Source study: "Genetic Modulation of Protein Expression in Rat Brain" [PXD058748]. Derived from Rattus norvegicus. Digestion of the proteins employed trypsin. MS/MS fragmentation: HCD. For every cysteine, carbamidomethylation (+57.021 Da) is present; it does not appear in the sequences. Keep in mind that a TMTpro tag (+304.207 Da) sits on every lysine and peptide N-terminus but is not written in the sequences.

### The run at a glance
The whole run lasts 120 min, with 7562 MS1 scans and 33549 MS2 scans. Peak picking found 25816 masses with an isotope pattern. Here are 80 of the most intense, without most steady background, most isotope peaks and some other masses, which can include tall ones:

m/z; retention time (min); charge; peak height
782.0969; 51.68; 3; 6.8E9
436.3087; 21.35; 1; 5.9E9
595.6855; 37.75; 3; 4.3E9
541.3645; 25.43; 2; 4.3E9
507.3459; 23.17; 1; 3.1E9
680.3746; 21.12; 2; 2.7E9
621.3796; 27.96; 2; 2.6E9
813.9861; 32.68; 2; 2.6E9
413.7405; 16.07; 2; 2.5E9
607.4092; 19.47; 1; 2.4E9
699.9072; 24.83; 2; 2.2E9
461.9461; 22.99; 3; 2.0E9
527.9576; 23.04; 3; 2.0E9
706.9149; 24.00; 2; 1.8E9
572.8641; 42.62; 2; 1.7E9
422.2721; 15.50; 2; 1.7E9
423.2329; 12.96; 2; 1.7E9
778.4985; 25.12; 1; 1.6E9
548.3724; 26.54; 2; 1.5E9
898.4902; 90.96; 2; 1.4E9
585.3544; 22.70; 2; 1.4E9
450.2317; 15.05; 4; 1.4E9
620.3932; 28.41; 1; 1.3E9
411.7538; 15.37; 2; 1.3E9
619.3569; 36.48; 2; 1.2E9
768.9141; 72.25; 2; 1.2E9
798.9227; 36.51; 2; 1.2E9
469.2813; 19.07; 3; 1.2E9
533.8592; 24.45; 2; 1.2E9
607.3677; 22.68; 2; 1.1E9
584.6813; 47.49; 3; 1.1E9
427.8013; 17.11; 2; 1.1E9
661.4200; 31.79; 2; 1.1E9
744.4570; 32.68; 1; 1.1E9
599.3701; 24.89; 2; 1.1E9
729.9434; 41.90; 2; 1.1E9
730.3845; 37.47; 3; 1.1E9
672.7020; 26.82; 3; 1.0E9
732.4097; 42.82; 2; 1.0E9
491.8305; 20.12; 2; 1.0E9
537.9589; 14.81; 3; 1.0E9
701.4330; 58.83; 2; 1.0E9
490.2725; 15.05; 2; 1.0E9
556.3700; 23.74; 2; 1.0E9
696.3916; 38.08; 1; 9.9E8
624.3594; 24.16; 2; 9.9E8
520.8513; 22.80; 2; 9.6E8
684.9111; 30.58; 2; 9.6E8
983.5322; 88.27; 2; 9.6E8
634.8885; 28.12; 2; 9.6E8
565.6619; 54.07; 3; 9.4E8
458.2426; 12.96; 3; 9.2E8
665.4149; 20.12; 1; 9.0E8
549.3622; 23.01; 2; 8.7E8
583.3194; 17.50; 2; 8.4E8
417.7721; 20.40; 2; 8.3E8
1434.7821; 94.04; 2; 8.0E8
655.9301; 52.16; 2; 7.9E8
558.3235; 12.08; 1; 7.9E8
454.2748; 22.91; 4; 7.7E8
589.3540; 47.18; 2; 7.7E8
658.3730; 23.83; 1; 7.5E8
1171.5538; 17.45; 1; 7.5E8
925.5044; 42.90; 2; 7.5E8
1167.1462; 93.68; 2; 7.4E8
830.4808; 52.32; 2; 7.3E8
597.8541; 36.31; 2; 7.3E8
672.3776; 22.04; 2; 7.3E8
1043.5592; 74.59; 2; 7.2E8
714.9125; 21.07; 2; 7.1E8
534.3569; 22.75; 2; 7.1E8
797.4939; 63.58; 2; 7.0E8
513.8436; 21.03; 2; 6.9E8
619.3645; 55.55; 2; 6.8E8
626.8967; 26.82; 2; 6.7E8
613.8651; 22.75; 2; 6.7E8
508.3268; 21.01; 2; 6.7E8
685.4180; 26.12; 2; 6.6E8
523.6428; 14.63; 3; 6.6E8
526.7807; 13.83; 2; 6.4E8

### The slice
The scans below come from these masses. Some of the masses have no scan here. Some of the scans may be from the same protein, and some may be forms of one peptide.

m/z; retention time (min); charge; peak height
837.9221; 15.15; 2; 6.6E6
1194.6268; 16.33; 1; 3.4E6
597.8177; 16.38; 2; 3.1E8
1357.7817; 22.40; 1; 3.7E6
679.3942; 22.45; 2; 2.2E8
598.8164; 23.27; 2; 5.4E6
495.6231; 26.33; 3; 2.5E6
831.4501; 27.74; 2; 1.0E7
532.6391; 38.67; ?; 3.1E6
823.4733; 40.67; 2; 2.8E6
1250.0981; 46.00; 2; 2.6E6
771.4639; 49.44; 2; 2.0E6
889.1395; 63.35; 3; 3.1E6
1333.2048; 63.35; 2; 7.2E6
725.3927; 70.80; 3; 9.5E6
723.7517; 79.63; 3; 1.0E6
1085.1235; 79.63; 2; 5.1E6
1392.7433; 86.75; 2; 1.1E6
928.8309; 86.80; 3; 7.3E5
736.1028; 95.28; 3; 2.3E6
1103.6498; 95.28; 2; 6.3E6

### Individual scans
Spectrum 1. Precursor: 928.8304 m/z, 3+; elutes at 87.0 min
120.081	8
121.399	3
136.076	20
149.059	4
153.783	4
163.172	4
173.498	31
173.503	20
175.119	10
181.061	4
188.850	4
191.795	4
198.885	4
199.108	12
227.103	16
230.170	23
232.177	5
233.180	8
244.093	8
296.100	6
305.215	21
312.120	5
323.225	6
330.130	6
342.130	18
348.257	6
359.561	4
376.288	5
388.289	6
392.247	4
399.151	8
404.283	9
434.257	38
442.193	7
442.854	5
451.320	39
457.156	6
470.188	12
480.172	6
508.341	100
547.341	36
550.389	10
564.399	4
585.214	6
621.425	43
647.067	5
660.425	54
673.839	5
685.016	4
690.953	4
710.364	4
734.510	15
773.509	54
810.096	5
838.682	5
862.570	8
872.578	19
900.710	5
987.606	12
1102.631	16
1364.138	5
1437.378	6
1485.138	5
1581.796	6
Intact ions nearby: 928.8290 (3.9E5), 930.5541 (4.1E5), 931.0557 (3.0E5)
Leading candidate: EIILVDDYSNDPEDGALLGK (prob. 99%)
From: Polypeptide N-acetylgalactosaminyltransferase (Galnt2, D3ZFD2)
Ions assigned: 136.076 Y immonium; 199.108 PE-CO internal; 227.103 PE internal; 244.093 DGA internal; 305.215 intact tag; 330.130 VDD internal; 342.130 DPE internal; 399.151 PEDG internal; 434.257 b1; 451.320 y1; 457.156 DPED internal; 470.188 PEDGA internal; 480.172 DYSN internal; 508.341 y2; 547.341 b2; 621.425 y3; 660.425 b3; 734.510 y4; 773.509 b4; 862.570 y6; 872.578 b5; 987.606 b6; 1102.631 b7; 1581.796 b11

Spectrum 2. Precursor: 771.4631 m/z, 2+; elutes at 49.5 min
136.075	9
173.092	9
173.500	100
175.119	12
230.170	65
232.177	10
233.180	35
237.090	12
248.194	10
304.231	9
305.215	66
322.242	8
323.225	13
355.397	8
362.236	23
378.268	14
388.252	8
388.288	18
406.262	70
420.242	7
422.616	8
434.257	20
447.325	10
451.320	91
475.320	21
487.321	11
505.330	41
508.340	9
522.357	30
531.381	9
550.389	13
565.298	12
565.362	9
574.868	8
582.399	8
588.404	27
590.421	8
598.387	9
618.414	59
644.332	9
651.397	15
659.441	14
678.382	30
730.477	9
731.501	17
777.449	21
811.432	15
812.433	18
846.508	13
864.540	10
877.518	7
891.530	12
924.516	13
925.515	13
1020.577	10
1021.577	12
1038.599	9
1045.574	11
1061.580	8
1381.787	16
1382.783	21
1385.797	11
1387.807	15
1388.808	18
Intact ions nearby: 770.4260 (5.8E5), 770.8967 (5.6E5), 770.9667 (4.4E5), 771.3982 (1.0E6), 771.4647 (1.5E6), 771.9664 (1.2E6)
Leading candidate: TVLLCEAK (prob. 99%)
From: Janus kinase and microtubule interacting protein 3 (Jakmip3, D3ZXX4)
Ions assigned: 305.215 intact tag; 378.268 a1; 406.262 b1; 451.320 y1; 487.321 b2-H2O; 505.330 b2; 522.357 y2; 590.421 a3; 618.414 b3; 651.397 y3; 731.501 b4; 811.432 y4; 891.530 b5; 924.516 y5; 925.515 y5 isotope; 1020.577 b6; 1021.577 b6 isotope

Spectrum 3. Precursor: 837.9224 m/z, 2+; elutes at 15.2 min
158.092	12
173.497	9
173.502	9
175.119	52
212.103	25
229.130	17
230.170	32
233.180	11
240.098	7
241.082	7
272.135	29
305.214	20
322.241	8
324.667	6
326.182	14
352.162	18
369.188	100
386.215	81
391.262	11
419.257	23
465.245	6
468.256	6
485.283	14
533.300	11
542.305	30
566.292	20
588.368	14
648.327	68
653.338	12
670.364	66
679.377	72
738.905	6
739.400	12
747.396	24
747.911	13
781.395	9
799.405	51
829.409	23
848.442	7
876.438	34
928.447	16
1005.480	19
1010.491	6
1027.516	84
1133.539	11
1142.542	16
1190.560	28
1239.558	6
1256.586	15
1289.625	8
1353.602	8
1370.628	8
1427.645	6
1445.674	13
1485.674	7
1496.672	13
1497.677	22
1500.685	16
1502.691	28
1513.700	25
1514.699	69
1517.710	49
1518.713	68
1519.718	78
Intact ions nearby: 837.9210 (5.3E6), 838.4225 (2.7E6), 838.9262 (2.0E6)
Leading candidate: NNDVEEQGVPNR (prob. 99%)
From: Golgi integral membrane protein 4 (Golim4, Q5BJK8)
Ions assigned: 158.092 y1-NH3; 175.119 y1; 212.103 PN internal; 272.135 y2-NH3; 305.214 intact tag; 369.188 y3-NH3; 386.215 y3; 391.262 a1; 419.257 b1; 468.256 y4-NH3; 485.283 y4; 533.300 b2; 542.305 y5; 648.327 b3; 653.338 y6-NH3; 670.364 y6; 747.396 b4; 781.395 y7-H2O; 799.405 y7; 829.409 precursor-NH3++; 848.442 a5; 876.438 b5; 928.447 y8; 1005.480 b6; 1010.491 y9-NH3; 1027.516 y9; 1133.539 b7; 1142.542 y10; 1190.560 b8; 1239.558 y11-NH3; 1256.586 y11; 1289.625 b9

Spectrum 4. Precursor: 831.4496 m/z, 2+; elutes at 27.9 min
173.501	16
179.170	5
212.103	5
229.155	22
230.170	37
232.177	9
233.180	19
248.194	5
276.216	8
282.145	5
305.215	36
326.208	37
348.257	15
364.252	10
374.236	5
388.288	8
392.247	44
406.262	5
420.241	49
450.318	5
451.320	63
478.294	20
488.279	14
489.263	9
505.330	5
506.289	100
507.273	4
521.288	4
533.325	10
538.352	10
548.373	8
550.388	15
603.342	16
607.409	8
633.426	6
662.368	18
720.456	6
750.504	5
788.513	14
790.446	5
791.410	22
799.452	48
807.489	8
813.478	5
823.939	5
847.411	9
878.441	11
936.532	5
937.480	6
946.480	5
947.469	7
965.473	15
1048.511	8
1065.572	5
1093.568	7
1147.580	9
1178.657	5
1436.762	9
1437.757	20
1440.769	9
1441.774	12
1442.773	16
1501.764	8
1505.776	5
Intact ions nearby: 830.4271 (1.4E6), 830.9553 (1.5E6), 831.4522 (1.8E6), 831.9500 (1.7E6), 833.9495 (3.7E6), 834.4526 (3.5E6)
Leading candidate: DIEESSM(ox)VK (prob. 99%)
From: Neurofilament medium polypeptide (Nefm, P12839)
Ions assigned: 305.215 intact tag; 392.247 a1; 420.241 b1; 451.320 y1; 505.330 a2; 533.325 b2; 550.388 y2; 633.426 y3-CH4SO; 662.368 b3; 720.456 y4-CH4SO; 791.410 b4; 799.452 precursor-CH4SO++; 807.489 y5-CH4SO; 878.441 b5; 936.532 y6-CH4SO; 937.480 a6; 947.469 b6-H2O; 965.473 b6; 1048.511 b7-CH4SO; 1065.572 y7-CH4SO; 1147.580 b8-CH4SO; 1178.657 y8-CH4SO

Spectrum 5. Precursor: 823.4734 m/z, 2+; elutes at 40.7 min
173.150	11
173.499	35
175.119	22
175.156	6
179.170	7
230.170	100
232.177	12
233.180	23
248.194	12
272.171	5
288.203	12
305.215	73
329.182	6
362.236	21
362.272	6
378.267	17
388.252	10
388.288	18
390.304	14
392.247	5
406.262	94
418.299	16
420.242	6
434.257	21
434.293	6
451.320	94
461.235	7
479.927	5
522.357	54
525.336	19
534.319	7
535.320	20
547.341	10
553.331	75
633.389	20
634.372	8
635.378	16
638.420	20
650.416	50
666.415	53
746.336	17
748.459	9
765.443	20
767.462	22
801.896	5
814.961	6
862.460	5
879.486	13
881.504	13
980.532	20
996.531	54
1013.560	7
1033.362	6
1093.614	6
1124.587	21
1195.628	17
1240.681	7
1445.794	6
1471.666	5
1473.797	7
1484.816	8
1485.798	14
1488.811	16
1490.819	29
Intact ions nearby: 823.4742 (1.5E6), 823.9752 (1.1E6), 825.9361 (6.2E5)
Leading candidate: TFLTNDQAK (prob. 99%)
From: E3 SUMO-protein ligase RanBP2 (Ranbp2, A0A8I5YC36)
Ions assigned: 305.215 intact tag; 329.182 LTN internal; 378.267 a1; 406.262 b1; 434.293 y1-NH3; 451.320 y1; 522.357 y2; 525.336 a2; 535.320 b2-H2O; 553.331 b2; 633.389 y3-NH3; 638.420 a3; 650.416 y3; 666.415 b3; 765.443 y4; 767.462 b4; 814.961 precursor-NH3++; 862.460 y5-NH3; 879.486 y5; 881.504 b5; 980.532 y6; 996.531 b6; 1093.614 y7; 1124.587 b7; 1195.628 b8; 1240.681 y8

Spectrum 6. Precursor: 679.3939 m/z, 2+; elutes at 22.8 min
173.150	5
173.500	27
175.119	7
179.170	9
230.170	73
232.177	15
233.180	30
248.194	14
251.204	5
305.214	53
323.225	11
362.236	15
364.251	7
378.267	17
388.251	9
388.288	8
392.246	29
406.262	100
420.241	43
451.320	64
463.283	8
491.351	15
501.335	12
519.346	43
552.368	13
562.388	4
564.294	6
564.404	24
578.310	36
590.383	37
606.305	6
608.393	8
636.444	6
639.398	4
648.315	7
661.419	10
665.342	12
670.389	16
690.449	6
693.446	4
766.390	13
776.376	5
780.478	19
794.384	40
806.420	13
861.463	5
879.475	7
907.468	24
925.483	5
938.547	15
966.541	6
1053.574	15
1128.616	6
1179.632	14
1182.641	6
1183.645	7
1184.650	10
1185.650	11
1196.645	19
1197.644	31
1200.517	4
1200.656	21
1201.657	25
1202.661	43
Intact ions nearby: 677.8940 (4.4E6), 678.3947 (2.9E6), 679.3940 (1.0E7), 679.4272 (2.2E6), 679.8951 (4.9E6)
Leading candidate: SADSELK (prob. 98%)
From: E3 SUMO-protein ligase RanBP2 (Ranbp2, A0A8I5YC36)
Ions assigned: 305.214 intact tag; 364.251 a1; 392.246 b1; 451.320 y1; 463.283 b2; 564.404 y2; 578.310 b3; 665.342 b4; 670.389 precursor-H2O++; 693.446 y3; 766.390 a5; 776.376 b5-H2O; 780.478 y4; 794.384 b5; 879.475 a6; 907.468 b6; 966.541 y6

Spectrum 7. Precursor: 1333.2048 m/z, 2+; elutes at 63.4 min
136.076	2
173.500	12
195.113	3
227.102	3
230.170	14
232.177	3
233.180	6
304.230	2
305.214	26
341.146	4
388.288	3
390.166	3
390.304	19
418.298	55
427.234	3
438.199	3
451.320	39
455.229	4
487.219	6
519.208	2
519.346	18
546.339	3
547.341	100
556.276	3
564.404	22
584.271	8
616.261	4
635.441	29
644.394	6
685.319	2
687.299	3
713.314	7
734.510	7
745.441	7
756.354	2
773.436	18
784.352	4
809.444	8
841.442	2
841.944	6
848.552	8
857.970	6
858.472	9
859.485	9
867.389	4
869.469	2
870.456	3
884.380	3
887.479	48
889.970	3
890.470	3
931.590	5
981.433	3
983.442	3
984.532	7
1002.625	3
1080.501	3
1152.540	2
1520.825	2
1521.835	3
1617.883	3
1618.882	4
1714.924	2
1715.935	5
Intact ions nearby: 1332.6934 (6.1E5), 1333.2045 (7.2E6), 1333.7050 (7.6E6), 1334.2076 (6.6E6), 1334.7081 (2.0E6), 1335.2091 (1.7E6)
Leading candidate: LEPENPPPYEEAM(ox)NVALK (prob. 99%)
From: Reticulon-4 (Rtn4, Q9JK11)
Ions assigned: 136.076 Y immonium; 195.113 PP internal; 227.102 EP internal; 305.214 intact tag; 341.146 PEN internal; 390.166 PYE internal; 390.304 a1; 418.298 b1; 438.199 PENP internal; 451.320 y1; 455.229 PPPY internal; 487.219 PPYE internal; 519.208 PYEE internal; 519.346 a2; 547.341 b2; 564.404 y2; 584.271 PPPYE internal; 616.261 PPYEE internal; 635.441 y3; 644.394 b3; 687.299 PPYEEA internal; 713.314 PPPYEE internal; 734.510 y4; 745.441 a4; 773.436 b4; 809.444 y12-CH4SO++; 841.442 y12++; 848.552 y5; 857.970 y13-CH4SO++; 858.472 y13-CH4SO++ isotope; 859.485 a5; 869.469 b5-H2O; 870.456 b5-NH3; 887.479 b5; 889.970 y13++; 890.470 y13++ isotope; 931.590 y6-CH4SO; 984.532 b6; 1002.625 y7-CH4SO; 1520.825 y11-CH4SO; 1521.835 y11-CH4SO isotope; 1617.883 y12-CH4SO; 1618.882 y12-CH4SO isotope; 1714.924 y13-CH4SO

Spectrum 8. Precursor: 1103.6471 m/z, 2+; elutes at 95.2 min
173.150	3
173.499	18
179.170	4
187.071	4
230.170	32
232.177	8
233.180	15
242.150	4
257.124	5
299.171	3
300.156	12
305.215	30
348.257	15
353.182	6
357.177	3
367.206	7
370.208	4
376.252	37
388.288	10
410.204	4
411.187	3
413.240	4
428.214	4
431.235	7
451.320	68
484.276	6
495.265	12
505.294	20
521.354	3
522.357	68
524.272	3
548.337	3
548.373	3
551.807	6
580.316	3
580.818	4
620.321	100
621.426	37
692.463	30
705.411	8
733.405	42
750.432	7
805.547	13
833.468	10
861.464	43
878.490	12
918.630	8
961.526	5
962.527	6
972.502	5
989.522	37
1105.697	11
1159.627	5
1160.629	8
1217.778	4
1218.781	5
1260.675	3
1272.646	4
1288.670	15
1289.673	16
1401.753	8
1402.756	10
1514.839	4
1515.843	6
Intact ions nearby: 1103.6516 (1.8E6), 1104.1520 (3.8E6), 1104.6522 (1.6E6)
Leading candidate: AEDLQQLGELLAVAK (prob. 99%)
From: Protein phosphatase 1, regulatory subunit 3G (Ppp1r3g, A0ABK0LMU7)
Ions assigned: 187.071 GE internal; 242.150 LQ internal; 257.124 QQ internal; 299.171 QLG internal; 300.156 LGE internal; 305.215 intact tag; 348.257 a1; 357.177 DLQ internal; 370.208 LQQ internal; 376.252 b1; 413.240 LGEL internal; 428.214 QLGE internal; 451.320 y1; 505.294 b2; 522.357 y2; 620.321 b3; 621.426 y3; 692.463 y4; 705.411 a4; 733.405 b4; 805.547 y5; 833.468 a5; 861.464 b5; 918.630 y6; 961.526 a6; 962.527 a6 isotope; 972.502 b6-NH3; 989.522 b6; 1159.627 b8; 1217.778 y9; 1218.781 y9 isotope; 1260.675 a9; 1288.670 b9; 1289.673 b9 isotope; 1401.753 b10; 1402.756 b10 isotope; 1514.839 b11; 1515.843 b11 isotope

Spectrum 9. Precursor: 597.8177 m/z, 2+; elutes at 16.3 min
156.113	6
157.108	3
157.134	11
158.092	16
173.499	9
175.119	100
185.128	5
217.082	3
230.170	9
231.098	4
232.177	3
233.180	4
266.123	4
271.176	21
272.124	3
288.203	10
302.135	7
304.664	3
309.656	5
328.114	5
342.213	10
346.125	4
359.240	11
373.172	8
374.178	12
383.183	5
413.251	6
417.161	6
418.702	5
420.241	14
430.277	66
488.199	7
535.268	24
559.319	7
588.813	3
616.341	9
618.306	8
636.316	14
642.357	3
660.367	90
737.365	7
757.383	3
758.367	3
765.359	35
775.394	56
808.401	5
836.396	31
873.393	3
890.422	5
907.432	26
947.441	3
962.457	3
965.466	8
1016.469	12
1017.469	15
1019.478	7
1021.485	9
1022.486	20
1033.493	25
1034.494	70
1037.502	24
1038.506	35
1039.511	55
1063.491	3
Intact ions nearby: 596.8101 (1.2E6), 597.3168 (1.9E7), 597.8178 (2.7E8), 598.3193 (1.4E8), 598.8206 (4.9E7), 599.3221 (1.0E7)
Leading candidate: DDTEAAIR (prob. 99%)
From: Neurofilament medium polypeptide (Nefm, P12839)
Ions assigned: 157.108 y1-H2O; 157.134 AI-CO internal; 158.092 y1-NH3; 175.119 y1; 185.128 AI internal; 217.082 DT internal; 231.098 TE internal; 271.176 y2-NH3; 272.124 EAA internal; 288.203 y2; 302.135 TEA internal; 328.114 DTE-H2O internal; 342.213 y3-NH3; 346.125 DTE internal; 359.240 y3; 373.172 TEAA internal; 413.251 y4-NH3; 417.161 DTEA internal; 420.241 b1; 430.277 y4; 535.268 b2; 559.319 y5; 588.813 precursor-H2O++; 618.306 b3-H2O; 636.316 b3; 642.357 y6-H2O; 660.367 y6; 737.365 a4; 757.383 y7-H2O; 758.367 y7-NH3; 765.359 b4; 775.394 y7; 808.401 a5; 836.396 b5; 907.432 b6

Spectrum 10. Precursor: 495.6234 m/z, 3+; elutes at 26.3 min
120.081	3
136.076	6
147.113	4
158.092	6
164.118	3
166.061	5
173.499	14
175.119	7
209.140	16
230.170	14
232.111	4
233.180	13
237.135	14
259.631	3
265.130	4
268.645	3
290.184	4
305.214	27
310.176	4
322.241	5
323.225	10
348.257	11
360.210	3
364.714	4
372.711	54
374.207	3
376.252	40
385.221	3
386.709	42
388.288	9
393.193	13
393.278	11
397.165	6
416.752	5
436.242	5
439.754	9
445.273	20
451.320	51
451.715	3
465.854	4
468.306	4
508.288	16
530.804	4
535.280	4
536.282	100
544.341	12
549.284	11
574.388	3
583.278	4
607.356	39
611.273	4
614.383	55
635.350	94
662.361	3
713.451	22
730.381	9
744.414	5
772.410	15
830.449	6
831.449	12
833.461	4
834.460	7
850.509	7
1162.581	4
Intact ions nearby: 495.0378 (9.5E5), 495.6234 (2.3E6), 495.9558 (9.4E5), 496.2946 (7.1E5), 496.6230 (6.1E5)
Leading candidate: ACVHVYK (prob. 99%)
From: Vacuolar protein sorting-associated protein 18 homolog (Vps18, F7F0E9)
Ions assigned: 136.076 Y immonium; 209.140 VH-CO internal; 237.135 VH internal; 305.214 intact tag; 348.257 a1; 376.252 b1; 386.709 b4++; 397.165 CVH internal; 436.242 b5++; 451.320 y1; 508.288 a2; 536.282 b2; 607.356 a3; 614.383 y2; 635.350 b3; 713.451 y3; 744.414 a4; 772.410 b4; 850.509 y4

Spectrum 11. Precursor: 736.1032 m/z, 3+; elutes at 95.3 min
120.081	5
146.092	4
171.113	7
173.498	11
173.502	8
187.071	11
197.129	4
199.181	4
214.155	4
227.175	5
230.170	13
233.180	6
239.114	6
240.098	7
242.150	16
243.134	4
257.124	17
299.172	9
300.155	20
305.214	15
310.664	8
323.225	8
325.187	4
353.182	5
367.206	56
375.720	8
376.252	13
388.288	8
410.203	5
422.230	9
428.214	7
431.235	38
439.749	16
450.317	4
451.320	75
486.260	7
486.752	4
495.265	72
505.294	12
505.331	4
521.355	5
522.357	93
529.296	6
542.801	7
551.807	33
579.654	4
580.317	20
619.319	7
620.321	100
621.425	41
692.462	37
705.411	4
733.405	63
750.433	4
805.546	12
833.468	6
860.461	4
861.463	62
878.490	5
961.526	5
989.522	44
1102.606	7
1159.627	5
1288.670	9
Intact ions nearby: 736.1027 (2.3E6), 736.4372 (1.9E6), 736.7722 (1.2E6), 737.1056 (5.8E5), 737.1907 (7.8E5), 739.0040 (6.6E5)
Same neutral mass as scan 8, at another charge and at about the same time. The peaks in common include scan 8's b6, b8, b9, y1, y2, y3, y4 and y5.
Leading candidate: AEDLQQLGELLAVAK (prob. 99%)
From: Protein phosphatase 1, regulatory subunit 3G (Ppp1r3g, A0ABK0LMU7)
Ions assigned: 171.113 LG internal; 187.071 GE internal; 199.181 LL-CO internal; 214.155 LQ-CO internal; 227.175 LL internal; 242.150 LQ internal; 243.134 EL internal; 257.124 QQ internal; 299.172 QLG internal; 300.155 LGE internal; 305.214 intact tag; 376.252 b1; 428.214 QLGE internal; 451.320 y1; 505.294 b2; 505.331 y2-NH3; 522.357 y2; 620.321 b3; 621.425 y3; 692.462 y4; 705.411 a4; 733.405 b4; 805.546 y5; 833.468 a5; 861.463 b5; 961.526 a6; 989.522 b6; 1102.606 b7; 1159.627 b8; 1288.670 b9

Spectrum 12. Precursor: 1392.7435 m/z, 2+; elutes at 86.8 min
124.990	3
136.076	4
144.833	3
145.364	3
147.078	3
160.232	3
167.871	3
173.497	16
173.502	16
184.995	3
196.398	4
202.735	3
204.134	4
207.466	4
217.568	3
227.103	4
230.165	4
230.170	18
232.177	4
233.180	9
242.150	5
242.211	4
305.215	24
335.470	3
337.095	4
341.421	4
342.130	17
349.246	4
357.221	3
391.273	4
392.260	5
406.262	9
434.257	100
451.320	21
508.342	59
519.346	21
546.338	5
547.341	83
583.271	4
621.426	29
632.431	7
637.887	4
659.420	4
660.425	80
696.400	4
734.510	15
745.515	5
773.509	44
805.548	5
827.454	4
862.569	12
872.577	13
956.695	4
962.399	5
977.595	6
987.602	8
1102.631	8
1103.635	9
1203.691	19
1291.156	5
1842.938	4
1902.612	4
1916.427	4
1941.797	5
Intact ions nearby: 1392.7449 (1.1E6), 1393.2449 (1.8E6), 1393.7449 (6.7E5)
The same neutral mass as scan 1, in a different charge state and at about the same time. Recurring here: scan 1's b5, b6, b7, y1, y2, y3, y4 and y6.
Leading candidate: EIILVDDYSNDPEDGALLGK (prob. 99%)
From: Polypeptide N-acetylgalactosaminyltransferase (Galnt2, D3ZFD2)
Ions assigned: 136.076 Y immonium; 227.103 PE internal; 242.150 GAL internal; 305.215 intact tag; 342.130 DPE internal; 406.262 a1; 434.257 b1; 451.320 y1; 508.342 y2; 519.346 a2; 547.341 b2; 583.271 PEDGAL internal; 621.426 y3; 632.431 a3; 660.425 b3; 734.510 y4; 745.515 a4; 773.509 b4; 805.548 y5; 862.569 y6; 872.577 b5; 977.595 y7; 987.602 b6; 1102.631 b7; 1103.635 b7 isotope; 1203.691 y9

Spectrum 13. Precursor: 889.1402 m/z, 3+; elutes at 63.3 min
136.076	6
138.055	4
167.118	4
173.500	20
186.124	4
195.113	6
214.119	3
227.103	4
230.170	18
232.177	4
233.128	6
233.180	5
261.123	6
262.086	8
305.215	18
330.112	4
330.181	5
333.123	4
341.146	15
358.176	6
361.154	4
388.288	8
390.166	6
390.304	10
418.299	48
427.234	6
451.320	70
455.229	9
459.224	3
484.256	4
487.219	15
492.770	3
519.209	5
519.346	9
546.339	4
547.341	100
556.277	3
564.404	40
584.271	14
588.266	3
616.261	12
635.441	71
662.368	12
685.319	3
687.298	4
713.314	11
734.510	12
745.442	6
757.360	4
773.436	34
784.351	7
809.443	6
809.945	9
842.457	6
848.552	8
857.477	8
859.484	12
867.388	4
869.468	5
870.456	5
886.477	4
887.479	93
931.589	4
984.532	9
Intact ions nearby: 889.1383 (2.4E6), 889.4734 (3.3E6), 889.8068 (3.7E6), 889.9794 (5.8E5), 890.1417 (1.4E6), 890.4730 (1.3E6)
The same neutral mass as scan 7, at another charge and at about the same time. Recurring here: that scan's b4, b5, b6, y1, y2, y3, y4 and y5.
Leading candidate: LEPENPPPYEEAM(ox)NVALK (prob. 99%)
From: Reticulon-4 (Rtn4, Q9JK11)
Ions assigned: 136.076 Y immonium; 167.118 PP-CO internal; 186.124 NV-CO internal; 195.113 PP internal; 214.119 NV internal; 227.103 EP internal; 233.128 PY-CO internal; 261.123 PY internal; 262.086 M(ox)N internal; 305.215 intact tag; 333.123 AM(ox)N internal; 341.146 PEN internal; 358.176 PPY internal; 361.154 M(ox)NV internal; 390.166 PYE internal; 390.304 a1; 418.299 b1; 451.320 y1; 455.229 PPPY internal; 487.219 PPYE internal; 519.209 PYEE internal; 519.346 a2; 547.341 b2; 564.404 y2; 584.271 PPPYE internal; 616.261 PPYEE internal; 635.441 y3; 687.298 PPYEEA internal; 713.314 PPPYEE internal; 734.510 y4; 745.442 a4; 773.436 b4; 848.552 y5; 859.484 a5; 869.468 b5-H2O; 870.456 b5-NH3; 887.479 b5; 931.589 y6-CH4SO; 984.532 b6

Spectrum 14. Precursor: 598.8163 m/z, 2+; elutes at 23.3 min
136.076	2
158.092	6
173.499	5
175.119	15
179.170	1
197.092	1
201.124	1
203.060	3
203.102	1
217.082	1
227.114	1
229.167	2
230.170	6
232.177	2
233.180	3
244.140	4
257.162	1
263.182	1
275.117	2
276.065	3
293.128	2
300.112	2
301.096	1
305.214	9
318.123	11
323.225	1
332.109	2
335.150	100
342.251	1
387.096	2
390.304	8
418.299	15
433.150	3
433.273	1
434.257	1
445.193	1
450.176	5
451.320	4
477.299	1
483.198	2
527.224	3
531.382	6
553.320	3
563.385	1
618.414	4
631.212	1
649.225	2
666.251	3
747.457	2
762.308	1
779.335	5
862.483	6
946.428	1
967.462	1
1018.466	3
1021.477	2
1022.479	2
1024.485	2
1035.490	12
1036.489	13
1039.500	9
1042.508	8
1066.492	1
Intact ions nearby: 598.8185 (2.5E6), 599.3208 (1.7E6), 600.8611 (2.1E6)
Leading candidate: IISEDCR (prob. 99%)
From: 7-methylguanosine phosphate-specific 5'-nucleotidase (Nt5c3b, Q6AYP7)
Ions assigned: 158.092 y1-NH3; 175.119 y1; 201.124 IS internal; 217.082 SE internal; 276.065 DC internal; 305.214 intact tag; 318.123 y2-NH3; 332.109 SED internal; 335.150 y2; 390.304 a1; 418.299 b1; 433.150 y3-NH3; 445.193 ISED internal; 450.176 y3; 531.382 b2; 618.414 b3; 649.225 y5-NH3; 666.251 y5; 747.457 b4; 762.308 y6-NH3; 779.335 y6; 862.483 b5

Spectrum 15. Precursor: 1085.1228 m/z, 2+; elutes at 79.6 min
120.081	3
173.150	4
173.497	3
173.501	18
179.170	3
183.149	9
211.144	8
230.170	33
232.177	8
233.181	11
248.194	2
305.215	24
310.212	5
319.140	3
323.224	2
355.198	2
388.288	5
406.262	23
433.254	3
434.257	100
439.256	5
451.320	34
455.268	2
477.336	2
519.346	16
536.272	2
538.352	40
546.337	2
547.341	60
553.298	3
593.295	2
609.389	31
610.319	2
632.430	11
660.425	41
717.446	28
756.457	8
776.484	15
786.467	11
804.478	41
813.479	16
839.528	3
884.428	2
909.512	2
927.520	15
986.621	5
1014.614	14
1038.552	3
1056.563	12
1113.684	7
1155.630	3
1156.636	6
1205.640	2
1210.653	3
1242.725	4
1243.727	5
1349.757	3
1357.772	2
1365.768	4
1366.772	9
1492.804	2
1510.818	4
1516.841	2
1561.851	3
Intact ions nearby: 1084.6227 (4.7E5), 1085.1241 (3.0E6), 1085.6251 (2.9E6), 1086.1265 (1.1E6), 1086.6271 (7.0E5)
Leading candidate: ELLGSPLVENGFASK (prob. 99%)
From: E3 SUMO-protein ligase RanBP2 (Ranbp2, A0A8I5YC36)
Ions assigned: 120.081 F immonium; 183.149 PL-CO internal; 211.144 PL internal; 305.215 intact tag; 310.212 PLV internal; 319.140 NGF internal; 355.198 LGSP internal; 406.262 a1; 434.257 b1; 439.256 PLVE internal; 451.320 y1; 519.346 a2; 538.352 y2; 547.341 b2; 553.298 PLVEN internal; 609.389 y3; 610.319 PLVENG internal; 632.430 a3; 660.425 b3; 717.446 b4; 756.457 y4; 776.484 a5; 786.467 b5-H2O; 804.478 b5; 813.479 y5; 909.512 y6-H2O; 927.520 y6; 986.621 a7; 1014.614 b7; 1038.552 y7-H2O; 1056.563 y7; 1113.684 b8; 1155.630 y8; 1242.725 b9; 1243.727 b9 isotope; 1365.768 y10; 1492.804 y12-NH3

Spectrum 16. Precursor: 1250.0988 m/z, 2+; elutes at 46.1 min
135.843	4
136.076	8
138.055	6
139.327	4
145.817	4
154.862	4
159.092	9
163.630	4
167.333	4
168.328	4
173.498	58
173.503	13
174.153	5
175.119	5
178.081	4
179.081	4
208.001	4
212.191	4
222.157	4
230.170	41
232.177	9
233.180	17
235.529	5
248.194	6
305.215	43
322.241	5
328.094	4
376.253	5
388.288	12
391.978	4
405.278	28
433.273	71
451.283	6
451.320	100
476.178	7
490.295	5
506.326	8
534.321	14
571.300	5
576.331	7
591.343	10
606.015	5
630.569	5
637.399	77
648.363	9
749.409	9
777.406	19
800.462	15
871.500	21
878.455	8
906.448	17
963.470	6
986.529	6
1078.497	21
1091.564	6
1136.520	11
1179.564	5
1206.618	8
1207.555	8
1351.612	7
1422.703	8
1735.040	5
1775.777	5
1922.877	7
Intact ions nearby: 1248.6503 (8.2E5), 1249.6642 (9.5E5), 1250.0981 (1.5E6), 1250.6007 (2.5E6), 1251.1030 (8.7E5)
Leading candidate: QTGGEEGDGASGYDAYWK (prob. 99%)
From: Zinc finger protein 330 (Zfp330, D3ZSN4)
Ions assigned: 136.076 Y immonium; 159.092 W immonium; 305.215 intact tag; 405.278 a1; 433.273 b1; 451.320 y1; 506.326 a2; 534.321 b2; 591.343 b3; 637.399 y2; 648.363 b4; 749.409 a5; 777.406 b5; 800.462 y3; 871.500 y4; 878.455 a6; 906.448 b6; 963.470 b7; 986.529 y5; 1078.497 b8; 1206.618 y7

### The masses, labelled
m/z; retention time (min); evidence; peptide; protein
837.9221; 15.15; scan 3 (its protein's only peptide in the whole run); NNDVEEQGVPNR; Golim4 (rests on one peptide)
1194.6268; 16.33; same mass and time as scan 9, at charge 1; DDTEAAIR; Nefm
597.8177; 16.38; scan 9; DDTEAAIR; Nefm
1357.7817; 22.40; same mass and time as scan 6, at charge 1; SADSELK; Ranbp2
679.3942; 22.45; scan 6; SADSELK; Ranbp2
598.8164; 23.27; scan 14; IISEDCR; Nt5c3b
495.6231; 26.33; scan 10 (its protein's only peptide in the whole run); ACVHVYK; Vps18 (rests on one peptide)
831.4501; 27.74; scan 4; DIEESSM(ox)VK; Nefm
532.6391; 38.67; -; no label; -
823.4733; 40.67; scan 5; TFLTNDQAK; Ranbp2
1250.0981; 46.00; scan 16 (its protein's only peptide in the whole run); QTGGEEGDGASGYDAYWK; Zfp330 (rests on one peptide)
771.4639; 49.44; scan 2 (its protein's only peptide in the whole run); TVLLCEAK; Jakmip3 (rests on one peptide)
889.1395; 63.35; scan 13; LEPENPPPYEEAM(ox)NVALK; Rtn4
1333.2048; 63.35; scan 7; LEPENPPPYEEAM(ox)NVALK; Rtn4
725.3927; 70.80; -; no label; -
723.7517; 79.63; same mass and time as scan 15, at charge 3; ELLGSPLVENGFASK; Ranbp2
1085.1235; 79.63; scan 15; ELLGSPLVENGFASK; Ranbp2
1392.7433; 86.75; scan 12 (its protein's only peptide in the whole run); EIILVDDYSNDPEDGALLGK; Galnt2 (rests on one peptide)
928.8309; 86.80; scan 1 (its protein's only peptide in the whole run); EIILVDDYSNDPEDGALLGK; Galnt2 (rests on one peptide)
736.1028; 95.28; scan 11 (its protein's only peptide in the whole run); AEDLQQLGELLAVAK; Ppp1r3g (rests on one peptide)
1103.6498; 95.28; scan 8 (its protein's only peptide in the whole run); AEDLQQLGELLAVAK; Ppp1r3g (rests on one peptide)

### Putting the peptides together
- Scans 4 and 9: 2 peptides of Neurofilament medium polypeptide (Nefm, P12839). These scans cover residues 196-203 and 208-216 of its 846 residues.
- Scans 5, 6 and 15: 3 peptides of E3 SUMO-protein ligase RanBP2 (Ranbp2, A0A8I5YC36). These scans cover residues 770-776, 1379-1393 and 2057-2065 of its 3114 residues.